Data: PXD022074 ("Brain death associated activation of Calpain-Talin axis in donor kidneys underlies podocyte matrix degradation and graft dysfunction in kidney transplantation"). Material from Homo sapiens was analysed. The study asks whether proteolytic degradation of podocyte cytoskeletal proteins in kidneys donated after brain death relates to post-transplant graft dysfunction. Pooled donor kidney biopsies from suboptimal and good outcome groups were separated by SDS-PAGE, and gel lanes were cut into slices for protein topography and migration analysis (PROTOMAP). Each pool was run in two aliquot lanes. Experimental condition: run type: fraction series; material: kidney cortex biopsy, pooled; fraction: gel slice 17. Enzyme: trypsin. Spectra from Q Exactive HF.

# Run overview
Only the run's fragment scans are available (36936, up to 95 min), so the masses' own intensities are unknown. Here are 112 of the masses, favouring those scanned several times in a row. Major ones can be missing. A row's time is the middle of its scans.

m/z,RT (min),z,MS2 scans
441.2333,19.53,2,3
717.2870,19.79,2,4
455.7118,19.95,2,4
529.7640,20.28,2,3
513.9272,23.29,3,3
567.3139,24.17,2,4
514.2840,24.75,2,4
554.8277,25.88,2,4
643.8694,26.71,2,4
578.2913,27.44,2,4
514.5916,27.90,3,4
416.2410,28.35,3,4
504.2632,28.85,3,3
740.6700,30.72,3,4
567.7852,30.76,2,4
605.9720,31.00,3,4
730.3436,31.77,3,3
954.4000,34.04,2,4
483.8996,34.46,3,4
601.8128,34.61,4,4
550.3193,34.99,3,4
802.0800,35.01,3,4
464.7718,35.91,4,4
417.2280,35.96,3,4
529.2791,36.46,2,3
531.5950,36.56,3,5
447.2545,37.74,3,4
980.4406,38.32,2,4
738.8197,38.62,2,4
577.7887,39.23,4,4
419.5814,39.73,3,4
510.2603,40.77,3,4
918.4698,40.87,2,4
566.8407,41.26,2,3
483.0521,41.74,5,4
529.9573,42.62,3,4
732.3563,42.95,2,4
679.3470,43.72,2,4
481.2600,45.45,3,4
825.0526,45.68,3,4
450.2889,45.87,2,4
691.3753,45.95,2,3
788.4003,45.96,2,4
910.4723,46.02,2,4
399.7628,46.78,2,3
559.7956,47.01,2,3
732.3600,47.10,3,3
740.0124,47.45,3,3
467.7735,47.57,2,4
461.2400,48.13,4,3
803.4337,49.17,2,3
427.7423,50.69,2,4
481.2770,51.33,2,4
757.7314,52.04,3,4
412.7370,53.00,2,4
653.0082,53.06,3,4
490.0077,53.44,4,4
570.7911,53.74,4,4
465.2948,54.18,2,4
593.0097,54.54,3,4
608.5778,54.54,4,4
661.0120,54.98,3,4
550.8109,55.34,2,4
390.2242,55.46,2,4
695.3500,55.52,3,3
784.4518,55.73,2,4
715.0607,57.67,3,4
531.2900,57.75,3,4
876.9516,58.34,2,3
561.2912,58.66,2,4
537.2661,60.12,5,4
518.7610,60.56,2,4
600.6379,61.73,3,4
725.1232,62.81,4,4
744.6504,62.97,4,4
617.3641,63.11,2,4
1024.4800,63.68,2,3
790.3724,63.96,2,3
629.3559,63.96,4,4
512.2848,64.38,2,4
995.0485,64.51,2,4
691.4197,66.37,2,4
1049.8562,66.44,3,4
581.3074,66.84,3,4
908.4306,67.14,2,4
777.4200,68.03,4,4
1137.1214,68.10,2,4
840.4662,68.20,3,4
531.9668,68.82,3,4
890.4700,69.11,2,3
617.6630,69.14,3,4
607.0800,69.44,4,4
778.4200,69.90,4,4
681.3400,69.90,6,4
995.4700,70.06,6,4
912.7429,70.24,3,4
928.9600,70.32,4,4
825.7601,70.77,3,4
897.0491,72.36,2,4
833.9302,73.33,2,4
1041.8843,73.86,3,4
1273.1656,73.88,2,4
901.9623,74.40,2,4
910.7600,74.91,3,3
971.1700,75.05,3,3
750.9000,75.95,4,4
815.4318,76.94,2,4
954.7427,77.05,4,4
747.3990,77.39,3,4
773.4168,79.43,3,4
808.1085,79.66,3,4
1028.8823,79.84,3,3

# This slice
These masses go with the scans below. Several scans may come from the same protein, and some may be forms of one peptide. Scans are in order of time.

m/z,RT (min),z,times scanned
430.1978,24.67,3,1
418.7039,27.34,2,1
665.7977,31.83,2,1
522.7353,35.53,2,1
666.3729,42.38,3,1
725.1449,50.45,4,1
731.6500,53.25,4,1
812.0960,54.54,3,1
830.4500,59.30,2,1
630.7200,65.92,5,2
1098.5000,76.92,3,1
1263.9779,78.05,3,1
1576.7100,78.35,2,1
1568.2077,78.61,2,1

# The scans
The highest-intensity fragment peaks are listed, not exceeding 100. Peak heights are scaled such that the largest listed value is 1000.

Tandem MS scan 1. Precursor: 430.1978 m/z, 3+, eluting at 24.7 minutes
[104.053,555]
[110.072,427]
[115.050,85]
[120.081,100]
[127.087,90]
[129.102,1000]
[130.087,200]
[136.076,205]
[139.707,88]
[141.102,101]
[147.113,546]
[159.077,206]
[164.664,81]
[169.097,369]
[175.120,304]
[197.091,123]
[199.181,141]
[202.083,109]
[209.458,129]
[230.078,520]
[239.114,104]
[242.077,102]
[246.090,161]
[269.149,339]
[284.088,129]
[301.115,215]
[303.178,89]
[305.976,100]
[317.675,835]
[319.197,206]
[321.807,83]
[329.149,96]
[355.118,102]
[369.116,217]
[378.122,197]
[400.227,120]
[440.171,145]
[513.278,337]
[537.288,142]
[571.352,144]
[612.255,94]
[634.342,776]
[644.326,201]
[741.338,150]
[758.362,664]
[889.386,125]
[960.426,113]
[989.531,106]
Ion assignments: 147.113 -> y(1); 319.197 -> y(3); 513.278 -> y(5); 644.326 -> y(6); 758.362 -> y(7); 889.386 -> y(8); 960.426 -> y(9); 329.149 -> b(3); 129.102 -> y(1)-H2O; 130.087 -> y(1)-NH3; 741.338 -> y(7)-NH3; 197.091 -> b(2)-NH3; 301.115 -> internal NDA; 440.171 -> internal NMGH; 104.053 -> imm. M; 110.072 -> imm. H
Leading candidate: VNDAMNMGHTAK - 0.99

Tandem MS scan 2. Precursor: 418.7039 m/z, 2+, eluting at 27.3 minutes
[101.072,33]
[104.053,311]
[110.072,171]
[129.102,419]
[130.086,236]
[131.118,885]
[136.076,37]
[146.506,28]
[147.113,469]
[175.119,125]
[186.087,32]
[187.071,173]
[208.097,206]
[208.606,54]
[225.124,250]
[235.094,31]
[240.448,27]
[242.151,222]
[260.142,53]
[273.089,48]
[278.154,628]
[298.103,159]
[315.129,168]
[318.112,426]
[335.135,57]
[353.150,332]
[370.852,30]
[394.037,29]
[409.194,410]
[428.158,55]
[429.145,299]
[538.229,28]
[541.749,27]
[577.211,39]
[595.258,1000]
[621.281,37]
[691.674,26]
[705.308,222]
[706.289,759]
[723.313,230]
Ion assignments: 147.113 -> y(1); 278.154 -> y(2); 409.194 -> y(3); 595.258 -> y(5); 723.313 -> y(6); 242.151 -> b(2); 129.102 -> y(1)-H2O; 130.086 -> y(1)-NH3; 260.142 -> y(2)-H2O; 705.308 -> y(6)-H2O; 706.289 -> y(6)-NH3; 225.124 -> b(2)-NH3; 186.087 -> internal QG; 187.071 -> internal GE; 315.129 -> internal QGE; 318.112 -> internal GEM; 101.072 -> imm. Q; 104.053 -> imm. M
Leading candidate: LQGEMMK - 0.99

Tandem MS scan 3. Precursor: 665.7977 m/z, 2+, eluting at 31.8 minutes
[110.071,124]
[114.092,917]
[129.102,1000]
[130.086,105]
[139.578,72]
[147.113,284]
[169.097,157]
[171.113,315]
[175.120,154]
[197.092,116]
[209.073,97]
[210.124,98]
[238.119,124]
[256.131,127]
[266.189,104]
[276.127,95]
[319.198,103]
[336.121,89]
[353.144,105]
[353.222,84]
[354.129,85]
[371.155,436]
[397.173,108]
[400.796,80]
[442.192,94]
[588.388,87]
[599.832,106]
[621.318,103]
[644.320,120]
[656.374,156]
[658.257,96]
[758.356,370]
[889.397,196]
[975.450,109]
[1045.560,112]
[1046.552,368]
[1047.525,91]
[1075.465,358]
Relative to scan 1, the neutral mass is about 42.01 Da heavier. Recurring here: scan 1's y(1), y(3), y(6), y(7) and y(8). Shifted by that mass: that scan's b(3) to 371.155.
Ion assignments: 147.113 -> y(1); 319.198 -> y(3); 644.320 -> y(6); 758.356 -> y(7); 889.397 -> y(8); 1075.465 -> y(10); 256.131 -> b(2); 371.155 -> b(3); 442.192 -> b(4); 129.102 -> y(1)-H2O; 130.086 -> y(1)-NH3; 238.119 -> b(2)-H2O; 353.144 -> b(3)-H2O; 354.129 -> b(3)-NH3; 114.092 -> a(1); 110.071 -> imm. H
Leading candidate: [Acetyl]-VNDAMNMGHTAK - 0.65

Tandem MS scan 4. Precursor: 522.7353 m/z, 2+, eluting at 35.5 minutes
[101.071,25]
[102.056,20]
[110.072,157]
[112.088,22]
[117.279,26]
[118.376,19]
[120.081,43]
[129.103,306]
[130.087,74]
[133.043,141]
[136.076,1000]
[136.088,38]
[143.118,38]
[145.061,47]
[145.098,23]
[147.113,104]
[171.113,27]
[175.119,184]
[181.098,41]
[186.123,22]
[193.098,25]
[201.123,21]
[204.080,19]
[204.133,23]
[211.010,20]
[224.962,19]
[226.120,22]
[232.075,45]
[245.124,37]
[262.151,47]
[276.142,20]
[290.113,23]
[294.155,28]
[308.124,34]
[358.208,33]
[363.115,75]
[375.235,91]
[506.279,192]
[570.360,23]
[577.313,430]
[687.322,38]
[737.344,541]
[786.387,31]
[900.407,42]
Ion assignments: 175.119 -> y(1); 262.151 -> y(2); 375.235 -> y(3); 506.279 -> y(4); 577.313 -> y(5); 737.344 -> y(6); 900.407 -> y(7); 145.061 -> b(2); 308.124 -> b(3); 245.124 -> y(2)-NH3; 358.208 -> y(3)-NH3; 290.113 -> b(3)-H2O; 201.123 -> internal IS; 204.080 -> internal C[Carbamidomethyl]A-CO; 232.075 -> internal C[Carbamidomethyl]A; 363.115 -> internal C[Carbamidomethyl]AM; 112.088 -> imm. R-NH3; 133.043 -> imm. C(cam); 136.076 -> imm. Y
Leading candidate: SGYC[Carbamidomethyl]AMISR - 0.99

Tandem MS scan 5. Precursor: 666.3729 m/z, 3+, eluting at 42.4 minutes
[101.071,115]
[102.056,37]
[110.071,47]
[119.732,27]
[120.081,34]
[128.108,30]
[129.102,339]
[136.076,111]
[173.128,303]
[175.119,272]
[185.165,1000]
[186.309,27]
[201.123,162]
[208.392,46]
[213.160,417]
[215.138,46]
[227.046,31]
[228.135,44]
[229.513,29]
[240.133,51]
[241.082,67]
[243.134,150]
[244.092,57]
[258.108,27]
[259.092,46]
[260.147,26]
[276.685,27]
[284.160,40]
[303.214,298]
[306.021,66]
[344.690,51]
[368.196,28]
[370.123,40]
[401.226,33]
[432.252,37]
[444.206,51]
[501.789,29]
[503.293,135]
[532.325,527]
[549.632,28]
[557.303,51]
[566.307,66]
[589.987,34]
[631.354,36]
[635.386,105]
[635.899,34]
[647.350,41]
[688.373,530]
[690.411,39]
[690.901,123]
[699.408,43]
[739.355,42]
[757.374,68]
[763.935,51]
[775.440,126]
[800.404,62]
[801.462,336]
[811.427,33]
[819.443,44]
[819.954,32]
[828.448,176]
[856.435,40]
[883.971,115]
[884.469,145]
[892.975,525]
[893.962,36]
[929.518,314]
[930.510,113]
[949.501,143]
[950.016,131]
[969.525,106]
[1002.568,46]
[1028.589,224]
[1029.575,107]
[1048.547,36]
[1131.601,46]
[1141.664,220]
Ion assignments: 175.119 -> y(1); 303.214 -> y(2); 432.252 -> y(3); 503.293 -> y(4); 631.354 -> y(5); 688.373 -> y(6); 344.690 -> y(6)^2; 801.462 -> y(7); 401.226 -> y(7)^2; 929.518 -> y(8); 1028.589 -> y(9); 1141.664 -> y(10); 635.386 -> y(11)^2; 699.408 -> y(12)^2; 763.935 -> y(13)^2; 828.448 -> y(14)^2; 892.975 -> y(15)^2; 213.160 -> b(2); 856.435 -> b(7); 969.525 -> b(8); 690.411 -> y(12)-H2O^2; 690.901 -> y(12)-NH3^2; 819.443 -> y(14)-H2O^2; 819.954 -> y(14)-NH3^2; 883.971 -> y(15)-H2O^2; 884.469 -> y(15)-NH3^2; 185.165 -> a(2); 215.138 -> internal LE-CO; 228.135 -> internal VQ; 241.082 -> internal EE-H2O; 243.134 -> internal LE; 258.108 -> internal EQ; 259.092 -> internal EE; 101.071 -> imm. Q; 102.056 -> imm. E
Leading candidate: VLEEEQKLVQLGQAEKR - 0.99

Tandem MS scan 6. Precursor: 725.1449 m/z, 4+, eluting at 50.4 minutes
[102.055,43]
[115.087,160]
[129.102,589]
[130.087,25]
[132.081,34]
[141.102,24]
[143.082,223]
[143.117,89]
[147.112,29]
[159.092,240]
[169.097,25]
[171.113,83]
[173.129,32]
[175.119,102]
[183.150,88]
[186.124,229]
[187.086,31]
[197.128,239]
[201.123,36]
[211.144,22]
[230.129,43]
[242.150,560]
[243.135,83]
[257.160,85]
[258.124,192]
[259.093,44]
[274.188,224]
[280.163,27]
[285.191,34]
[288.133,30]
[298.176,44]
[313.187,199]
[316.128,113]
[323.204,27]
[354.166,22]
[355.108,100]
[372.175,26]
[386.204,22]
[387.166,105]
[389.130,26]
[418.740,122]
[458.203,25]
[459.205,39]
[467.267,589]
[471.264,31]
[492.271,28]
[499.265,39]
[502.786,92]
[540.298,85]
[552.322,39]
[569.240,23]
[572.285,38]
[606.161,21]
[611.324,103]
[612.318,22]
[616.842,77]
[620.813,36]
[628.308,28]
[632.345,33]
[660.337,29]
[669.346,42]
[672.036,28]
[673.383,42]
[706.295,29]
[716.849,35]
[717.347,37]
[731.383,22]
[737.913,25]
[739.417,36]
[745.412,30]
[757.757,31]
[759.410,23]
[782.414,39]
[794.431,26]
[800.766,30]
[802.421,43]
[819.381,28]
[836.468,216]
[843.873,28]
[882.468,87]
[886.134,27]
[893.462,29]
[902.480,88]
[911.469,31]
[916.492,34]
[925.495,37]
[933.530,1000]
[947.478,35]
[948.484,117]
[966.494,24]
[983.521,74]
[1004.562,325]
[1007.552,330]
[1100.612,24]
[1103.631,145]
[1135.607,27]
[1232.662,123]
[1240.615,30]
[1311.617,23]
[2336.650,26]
Ion assignments: 175.119 -> y(1); 274.188 -> y(2); 611.324 -> y(5); 739.417 -> y(6); 836.468 -> y(7); 418.740 -> y(7)^2; 933.530 -> y(8); 467.267 -> y(8)^2; 1004.562 -> y(9); 502.786 -> y(9)^2; 1103.631 -> y(10); 552.322 -> y(10)^2; 1232.662 -> y(11); 616.842 -> y(11)^2; 673.383 -> y(12)^2; 737.913 -> y(13)^2; 492.271 -> y(13)^3; 802.421 -> y(14)^2; 902.480 -> y(16)^2; 1007.552 -> y(18)^2; 672.036 -> y(18)^3; 886.134 -> y(24)^3; 143.082 -> b(2); 242.150 -> b(3); 313.187 -> b(4); 499.265 -> b(5); 628.308 -> b(6); 257.160 -> y(2)-NH3; 386.204 -> y(3)-NH3; 916.492 -> y(8)-NH3; 115.087 -> a(2); 285.191 -> a(4); 141.102 -> internal AP-CO; 143.117 -> internal AV-CO; 169.097 -> internal AP; 171.113 -> internal AV; 173.129 -> internal LS-CO; 183.150 -> internal PL-CO; 186.124 -> internal GK; 201.123 -> internal LS; 211.144 -> internal PL; 230.129 -> internal AW-CO; 243.135 -> internal IE; 258.124 -> internal AW; 259.093 -> internal EE; 280.163 -> internal PLS-H2O; 288.133 -> internal WE-CO; 298.176 -> internal PLS; 316.128 -> internal WE; 354.166 -> internal IEE-H2O; 372.175 -> internal IEE; 387.166 -> internal AWE; 458.203 -> internal AWEA; 459.205 -> internal SIEE; 540.298 -> internal PLSIE; 669.346 -> internal PLSIEE; 102.055 -> imm. E; 159.092 -> imm. W
Leading candidate: AAVAWEAGKPLSIEEIEVAPPKAHEVR - 0.99

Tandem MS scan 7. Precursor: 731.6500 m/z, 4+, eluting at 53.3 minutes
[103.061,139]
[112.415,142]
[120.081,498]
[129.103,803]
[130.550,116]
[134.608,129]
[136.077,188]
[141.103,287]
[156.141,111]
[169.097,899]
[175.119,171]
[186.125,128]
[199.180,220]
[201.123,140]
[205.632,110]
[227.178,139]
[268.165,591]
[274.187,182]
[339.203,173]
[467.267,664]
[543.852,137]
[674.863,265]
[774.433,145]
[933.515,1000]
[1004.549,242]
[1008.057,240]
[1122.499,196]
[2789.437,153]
Ion assignments: 175.119 -> y(1); 274.187 -> y(2); 467.267 -> y(8)^2; 169.097 -> b(2); 268.165 -> b(3); 339.203 -> b(4); 141.103 -> a(2); 186.125 -> internal GK; 201.123 -> internal LS
Leading candidate: [Delta:H(2)C(2)]-AAVAWEAGKPLSIEEIEVAPPKAHEVR - 0.40

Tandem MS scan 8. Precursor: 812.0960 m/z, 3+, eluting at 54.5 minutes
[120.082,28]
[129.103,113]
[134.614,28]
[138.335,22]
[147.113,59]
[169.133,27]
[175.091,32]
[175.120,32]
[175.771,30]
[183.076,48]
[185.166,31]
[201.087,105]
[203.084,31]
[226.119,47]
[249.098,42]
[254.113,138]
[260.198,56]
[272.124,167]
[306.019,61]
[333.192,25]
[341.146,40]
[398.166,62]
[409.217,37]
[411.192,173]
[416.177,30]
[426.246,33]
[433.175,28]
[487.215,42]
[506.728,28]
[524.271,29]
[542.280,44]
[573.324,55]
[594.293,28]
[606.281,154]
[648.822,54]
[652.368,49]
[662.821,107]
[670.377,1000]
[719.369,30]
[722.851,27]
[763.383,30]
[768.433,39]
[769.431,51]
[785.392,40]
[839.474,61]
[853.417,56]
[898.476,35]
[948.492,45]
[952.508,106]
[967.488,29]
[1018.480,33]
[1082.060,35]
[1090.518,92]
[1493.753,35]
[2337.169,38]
Ion assignments: 147.113 -> y(1); 260.198 -> y(2); 573.324 -> y(5); 670.377 -> y(6); 898.476 -> y(8); 201.087 -> b(2); 272.124 -> b(3); 416.177 -> b(5); 487.215 -> b(6); 606.281 -> b(12)^2; 662.821 -> b(13)^2; 719.369 -> b(14)^2; 129.103 -> y(1)-H2O; 652.368 -> y(6)-H2O; 183.076 -> b(2)-H2O; 254.113 -> b(3)-H2O; 341.146 -> b(4)-H2O; 398.166 -> b(5)-H2O; 175.091 -> internal AM-CO; 203.084 -> internal AM; 524.271 -> internal PPTDL
Leading candidate: [Acetyl]-ASASGAMAKHEQILVLDPPTDLK - 0.99

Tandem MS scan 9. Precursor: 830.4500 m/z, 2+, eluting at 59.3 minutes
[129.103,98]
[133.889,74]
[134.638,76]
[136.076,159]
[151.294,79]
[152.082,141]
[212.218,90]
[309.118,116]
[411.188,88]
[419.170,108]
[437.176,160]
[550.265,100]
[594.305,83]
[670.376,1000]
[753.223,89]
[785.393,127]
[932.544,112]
Ion assignments: 670.376 -> y(6); 785.393 -> y(7); 309.118 -> b(2); 437.176 -> b(3); 550.265 -> b(4); 129.103 -> y(1)-H2O; 419.170 -> b(3)-H2O; 152.082 -> a(1); 411.188 -> internal DPPT
Leading candidate: [Acetyl]-HEQILVLDPPTDLK - 0.40

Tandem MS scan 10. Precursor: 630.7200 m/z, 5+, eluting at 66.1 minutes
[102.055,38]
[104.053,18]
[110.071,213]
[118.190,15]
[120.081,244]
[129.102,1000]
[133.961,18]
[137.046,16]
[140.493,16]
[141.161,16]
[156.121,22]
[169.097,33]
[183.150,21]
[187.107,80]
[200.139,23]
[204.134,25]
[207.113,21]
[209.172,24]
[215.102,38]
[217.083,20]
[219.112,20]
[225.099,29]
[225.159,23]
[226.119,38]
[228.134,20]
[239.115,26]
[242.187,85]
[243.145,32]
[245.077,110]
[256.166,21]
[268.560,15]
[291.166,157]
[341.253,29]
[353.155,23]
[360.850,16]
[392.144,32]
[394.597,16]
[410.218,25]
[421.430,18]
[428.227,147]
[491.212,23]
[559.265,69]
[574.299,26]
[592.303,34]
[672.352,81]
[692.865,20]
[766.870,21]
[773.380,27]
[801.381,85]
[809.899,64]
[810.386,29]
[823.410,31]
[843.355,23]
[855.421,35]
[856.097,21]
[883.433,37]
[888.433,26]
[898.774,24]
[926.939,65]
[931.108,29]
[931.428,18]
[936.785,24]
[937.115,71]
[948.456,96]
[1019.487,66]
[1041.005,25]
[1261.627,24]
Ion assignments: 204.134 -> y(2); 291.166 -> y(3); 428.227 -> y(4); 559.265 -> y(5); 672.352 -> y(6); 801.381 -> y(7); 948.456 -> y(8); 1019.487 -> y(9); 574.299 -> y(10)^2; 1261.627 -> y(11); 809.899 -> y(14)^2; 883.433 -> y(15)^2; 926.939 -> y(16)^2; 1041.005 -> y(18)^2; 898.774 -> y(23)^3; 937.115 -> y(24)^3; 242.187 -> b(2); 341.253 -> b(3); 692.865 -> b(12)^2; 888.433 -> b(15)^2; 129.102 -> y(1)-H2O; 187.107 -> y(2)-NH3; 410.218 -> y(4)-H2O; 931.428 -> y(8)-NH3; 225.159 -> b(2)-NH3; 200.139 -> internal KA; 215.102 -> internal VD; 217.083 -> internal DE-CO; 219.112 -> internal AF; 225.099 -> internal HS; 228.134 -> internal IN; 239.115 -> internal TH; 243.145 -> internal NK; 245.077 -> internal DE; 392.144 -> internal DEF; 491.212 -> internal VDEF; 102.055 -> imm. E; 104.053 -> imm. M; 110.071 -> imm. H; 120.081 -> imm. F
Leading candidate: IKVDEFVTHN[Deamidated]LSFDEINKAFELMHSGK - 0.70; else IKVDEFVTHNLSFDEINKAFELMHSGK selected as M+1 - 0.20
Either deamidation, or the instrument picked a heavier isotope.

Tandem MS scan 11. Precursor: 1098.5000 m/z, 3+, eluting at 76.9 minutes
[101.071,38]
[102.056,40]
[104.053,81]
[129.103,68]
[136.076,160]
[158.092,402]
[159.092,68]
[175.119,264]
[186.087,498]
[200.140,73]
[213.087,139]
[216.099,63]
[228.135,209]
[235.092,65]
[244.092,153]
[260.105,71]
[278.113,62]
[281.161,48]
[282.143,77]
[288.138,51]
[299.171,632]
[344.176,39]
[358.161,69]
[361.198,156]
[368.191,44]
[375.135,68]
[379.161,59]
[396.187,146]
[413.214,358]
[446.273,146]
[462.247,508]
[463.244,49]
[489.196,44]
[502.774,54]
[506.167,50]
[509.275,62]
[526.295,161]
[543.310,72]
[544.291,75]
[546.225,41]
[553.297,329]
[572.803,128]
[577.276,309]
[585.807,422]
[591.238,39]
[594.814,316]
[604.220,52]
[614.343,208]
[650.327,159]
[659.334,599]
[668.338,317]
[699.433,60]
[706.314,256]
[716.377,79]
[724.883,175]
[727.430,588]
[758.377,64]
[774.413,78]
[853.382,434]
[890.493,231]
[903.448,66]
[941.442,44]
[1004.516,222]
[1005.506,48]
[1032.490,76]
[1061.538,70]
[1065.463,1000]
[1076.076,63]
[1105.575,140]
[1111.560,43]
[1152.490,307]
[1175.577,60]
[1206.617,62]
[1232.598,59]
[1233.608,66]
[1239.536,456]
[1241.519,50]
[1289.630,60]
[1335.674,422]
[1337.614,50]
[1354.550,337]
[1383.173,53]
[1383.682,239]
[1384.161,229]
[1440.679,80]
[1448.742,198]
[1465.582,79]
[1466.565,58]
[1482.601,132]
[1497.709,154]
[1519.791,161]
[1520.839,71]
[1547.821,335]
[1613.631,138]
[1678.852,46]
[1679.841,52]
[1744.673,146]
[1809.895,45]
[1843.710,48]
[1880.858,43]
Ion assignments: 175.119 -> y(1); 361.198 -> y(2); 462.247 -> y(3); 577.276 -> y(4); 706.314 -> y(5); 853.382 -> y(6); 1065.463 -> y(8); 1152.490 -> y(9); 1239.536 -> y(10); 1354.550 -> y(11); 1482.601 -> y(12); 1613.631 -> y(13); 1744.673 -> y(14); 543.310 -> b(5); 614.343 -> b(6); 727.430 -> b(7); 890.493 -> b(8); 1004.516 -> b(9); 502.774 -> b(9)^2; 1105.575 -> b(10); 553.297 -> b(10)^2; 1206.617 -> b(11); 1335.674 -> b(12); 668.338 -> b(12)^2; 1448.742 -> b(13); 724.883 -> b(13)^2; 1547.821 -> b(14); 774.413 -> b(14)^2; 1678.852 -> b(15); 1809.895 -> b(16); 158.092 -> y(1)-NH3; 344.176 -> y(2)-NH3; 1465.582 -> y(12)-NH3; 544.291 -> b(10)-H2O^2; 594.814 -> b(11)-H2O^2; 659.334 -> b(12)-H2O^2; 716.377 -> b(13)-NH3^2; 699.433 -> a(7); 213.087 -> internal PD; 216.099 -> internal NT; 244.092 -> internal QD; 260.105 -> internal MQ; 278.113 -> internal YN; 375.135 -> internal MQD; 379.161 -> internal YNT; 489.196 -> internal PDFE; 604.220 -> internal PDFED; 101.071 -> imm. Q; 102.056 -> imm. E; 104.053 -> imm. M; 136.076 -> imm. Y; 159.092 -> imm. W
Leading candidate: RAMLAAIYNTTELVMMQDSSPDFEDTWR selected as M+2 - 0.99

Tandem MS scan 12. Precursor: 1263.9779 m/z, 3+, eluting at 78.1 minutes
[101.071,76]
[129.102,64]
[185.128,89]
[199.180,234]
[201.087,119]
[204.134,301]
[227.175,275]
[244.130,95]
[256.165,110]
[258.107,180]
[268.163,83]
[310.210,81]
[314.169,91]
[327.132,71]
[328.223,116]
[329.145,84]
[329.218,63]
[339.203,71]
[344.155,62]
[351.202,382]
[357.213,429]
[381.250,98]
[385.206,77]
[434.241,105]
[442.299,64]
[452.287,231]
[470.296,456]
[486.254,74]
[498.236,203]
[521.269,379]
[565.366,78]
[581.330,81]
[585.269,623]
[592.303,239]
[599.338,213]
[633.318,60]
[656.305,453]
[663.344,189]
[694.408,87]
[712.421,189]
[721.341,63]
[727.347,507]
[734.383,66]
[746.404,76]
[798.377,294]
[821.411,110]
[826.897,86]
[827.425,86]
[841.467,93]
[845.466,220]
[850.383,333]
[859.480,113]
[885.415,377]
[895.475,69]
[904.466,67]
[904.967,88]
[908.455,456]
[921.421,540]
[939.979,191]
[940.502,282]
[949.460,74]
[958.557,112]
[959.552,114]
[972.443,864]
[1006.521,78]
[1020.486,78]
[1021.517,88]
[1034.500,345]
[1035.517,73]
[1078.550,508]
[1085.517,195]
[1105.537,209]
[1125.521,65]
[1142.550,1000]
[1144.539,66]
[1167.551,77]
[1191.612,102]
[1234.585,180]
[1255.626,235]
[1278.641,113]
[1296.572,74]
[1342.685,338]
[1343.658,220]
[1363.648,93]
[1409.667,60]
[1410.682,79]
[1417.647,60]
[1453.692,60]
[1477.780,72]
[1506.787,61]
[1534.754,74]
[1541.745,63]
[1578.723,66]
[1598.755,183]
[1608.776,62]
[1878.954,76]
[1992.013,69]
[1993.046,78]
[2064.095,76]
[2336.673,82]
Ion assignments: 204.134 -> y(2); 351.202 -> y(3); 498.236 -> y(4); 585.269 -> y(5); 656.305 -> y(6); 727.347 -> y(7); 798.377 -> y(8); 885.415 -> y(9); 972.443 -> y(10); 1085.517 -> y(11); 1142.550 -> y(12); 1255.626 -> y(13); 1342.685 -> y(14); 1541.745 -> y(16); 1598.755 -> y(17); 227.175 -> b(2); 328.223 -> b(3); 470.296 -> b(5); 712.421 -> b(7); 859.480 -> b(8); 958.557 -> b(9); 1506.787 -> b(14); 904.466 -> b(17)^2; 1878.954 -> b(18); 939.979 -> b(18)^2; 129.102 -> y(1)-H2O; 434.241 -> y(4)-CH4SO; 521.269 -> y(5)-CH4SO; 592.303 -> y(6)-CH4SO; 663.344 -> y(7)-CH4SO; 734.383 -> y(8)-CH4SO; 821.411 -> y(9)-CH4SO; 1078.550 -> y(12)-CH4SO; 1125.521 -> y(12)-NH3; 1453.692 -> y(15)-NH3; 310.210 -> b(3)-H2O; 381.250 -> b(4)-H2O; 452.287 -> b(5)-H2O; 565.366 -> b(6)-H2O; 694.408 -> b(7)-H2O; 841.467 -> b(8)-H2O; 895.475 -> b(17)-H2O^2; 199.180 -> a(2); 442.299 -> a(5); 185.128 -> internal AL; 201.087 -> internal AE; 244.130 -> internal TAA; 256.165 -> internal AAL; 258.107 -> internal AEG; 268.163 -> internal VPA; 314.169 -> internal ALE; 329.145 -> internal AEGA; 344.155 -> internal GAQS; 357.213 -> internal LTAA; 385.206 -> internal AALE; 101.071 -> imm. Q; 904.967 -> b(17)^2+i; 959.552 -> b(9)+i
Leading candidate: ILTAALEFVPAHGWTAEAIAEGAQSLGLSSAAASM[Oxidation]FGK - 0.98

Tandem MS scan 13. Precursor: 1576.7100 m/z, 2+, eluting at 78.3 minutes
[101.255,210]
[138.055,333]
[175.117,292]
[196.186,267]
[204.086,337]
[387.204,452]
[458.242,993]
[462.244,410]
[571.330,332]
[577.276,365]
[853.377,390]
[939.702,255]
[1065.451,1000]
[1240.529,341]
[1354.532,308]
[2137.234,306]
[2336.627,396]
Ion assignments: 175.117 -> y(1); 462.244 -> y(3); 577.276 -> y(4); 853.377 -> y(6); 1065.451 -> y(8); 1354.532 -> y(11); 387.204 -> b(4); 458.242 -> b(5); 571.330 -> b(6)
Leading candidate: AMLAAIYNTTELVM[Oxidation]MQDSSPDFEDTWR selected as M+1 - 0.55; else AMLAAIYNTTELVMM[Oxidation]QDSSPDFEDTWR selected as M+1 - 0.30
These differ only in where the modification sits.

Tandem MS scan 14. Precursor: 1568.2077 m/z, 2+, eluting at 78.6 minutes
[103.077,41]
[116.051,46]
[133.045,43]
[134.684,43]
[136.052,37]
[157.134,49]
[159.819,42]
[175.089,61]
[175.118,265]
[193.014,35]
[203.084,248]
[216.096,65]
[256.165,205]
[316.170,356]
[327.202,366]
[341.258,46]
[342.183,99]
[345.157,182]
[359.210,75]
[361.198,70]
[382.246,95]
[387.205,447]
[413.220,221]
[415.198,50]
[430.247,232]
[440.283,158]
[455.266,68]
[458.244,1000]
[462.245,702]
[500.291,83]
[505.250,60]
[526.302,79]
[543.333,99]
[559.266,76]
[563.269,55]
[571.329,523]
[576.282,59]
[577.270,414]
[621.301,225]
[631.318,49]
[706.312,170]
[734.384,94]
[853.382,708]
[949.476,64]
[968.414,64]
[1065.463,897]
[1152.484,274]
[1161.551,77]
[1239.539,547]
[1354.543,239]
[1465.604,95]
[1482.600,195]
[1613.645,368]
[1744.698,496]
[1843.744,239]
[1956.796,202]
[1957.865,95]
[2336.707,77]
Ion assignments: 175.118 -> y(1); 361.198 -> y(2); 462.245 -> y(3); 577.270 -> y(4); 706.312 -> y(5); 853.382 -> y(6); 968.414 -> y(7); 1065.463 -> y(8); 1152.484 -> y(9); 1239.539 -> y(10); 1354.543 -> y(11); 1482.600 -> y(12); 1613.645 -> y(13); 1744.698 -> y(14); 1843.744 -> y(15); 203.084 -> b(2); 316.170 -> b(3); 387.205 -> b(4); 458.244 -> b(5); 571.329 -> b(6); 734.384 -> b(7); 949.476 -> b(9); 559.266 -> y(4)-H2O; 1465.604 -> y(12)-NH3; 1161.551 -> b(11)-H2O; 175.089 -> a(2); 359.210 -> a(4); 430.247 -> a(5); 543.333 -> a(6); 216.096 -> internal NT; 256.165 -> internal LAA
Leading candidate: AMLAAIYNTTELVMMQDSSPDFEDTWR - 0.99

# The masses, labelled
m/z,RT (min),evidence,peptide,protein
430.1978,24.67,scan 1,VNDAMNMGHTAK,COQ9
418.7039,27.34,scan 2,LQGEMMK,VAPA
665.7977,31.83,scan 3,[Acetyl]-VNDAMNMGHTAK (uncertain),"COQ9, if the peptide is right"
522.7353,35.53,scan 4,SGYC[Carbamidomethyl]AMISR,NDUFAF1
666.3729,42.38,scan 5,VLEEEQKLVQLGQAEKR,COQ9
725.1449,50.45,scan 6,AAVAWEAGKPLSIEEIEVAPPKAHEVR,ADH5
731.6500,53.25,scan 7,[Delta:H(2)C(2)]-AAVAWEAGKPLSIEEIEVAPPKAHEVR (only a guess),"ADH5, if the peptide is right"
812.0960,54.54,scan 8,[Acetyl]-ASASGAMAKHEQILVLDPPTDLK,VAPA
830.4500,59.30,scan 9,[Acetyl]-HEQILVLDPPTDLK (only a guess),"VAPA, if the peptide is right"
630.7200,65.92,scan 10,IKVDEFVTHN[Deamidated]LSFDEINKAFELMHSGK (uncertain),ADH5
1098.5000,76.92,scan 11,RAMLAAIYNTTELVMMQDSSPDFEDTWR selected as M+2,COQ9
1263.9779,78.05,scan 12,ILTAALEFVPAHGWTAEAIAEGAQSLGLSSAAASM[Oxidation]FGK,COQ9
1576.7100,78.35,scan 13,AMLAAIYNTTELVM[Oxidation]MQDSSPDFEDTWR selected as M+1 (site uncertain),COQ9
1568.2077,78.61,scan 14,AMLAAIYNTTELVMMQDSSPDFEDTWR,COQ9

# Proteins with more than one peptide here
- Scans 1, 5, 11, 12, 13 and 14: 5 peptides of Ubiquinone biosynthesis protein COQ9, mitochondrial (COQ9, O75208). These scans cover residues 103-140, 160-176, 244-271 and 277-288 of its 318 residues. Scan 3 may belong here too.
- Scans 2 and 8: 2 peptides of Vesicle-associated membrane protein-associated protein A (VAPA, Q9P0L0). These scans cover residues 2-24 and 182-188 of its 249 residues. Scan 9 may belong here too.
- Scans 6 and 10: 2 peptides of Alcohol dehydrogenase class-3 (ADH5, P11766). These scans cover residues 10-36 and 340-366 of its 374 residues. Scan 7 may belong here too.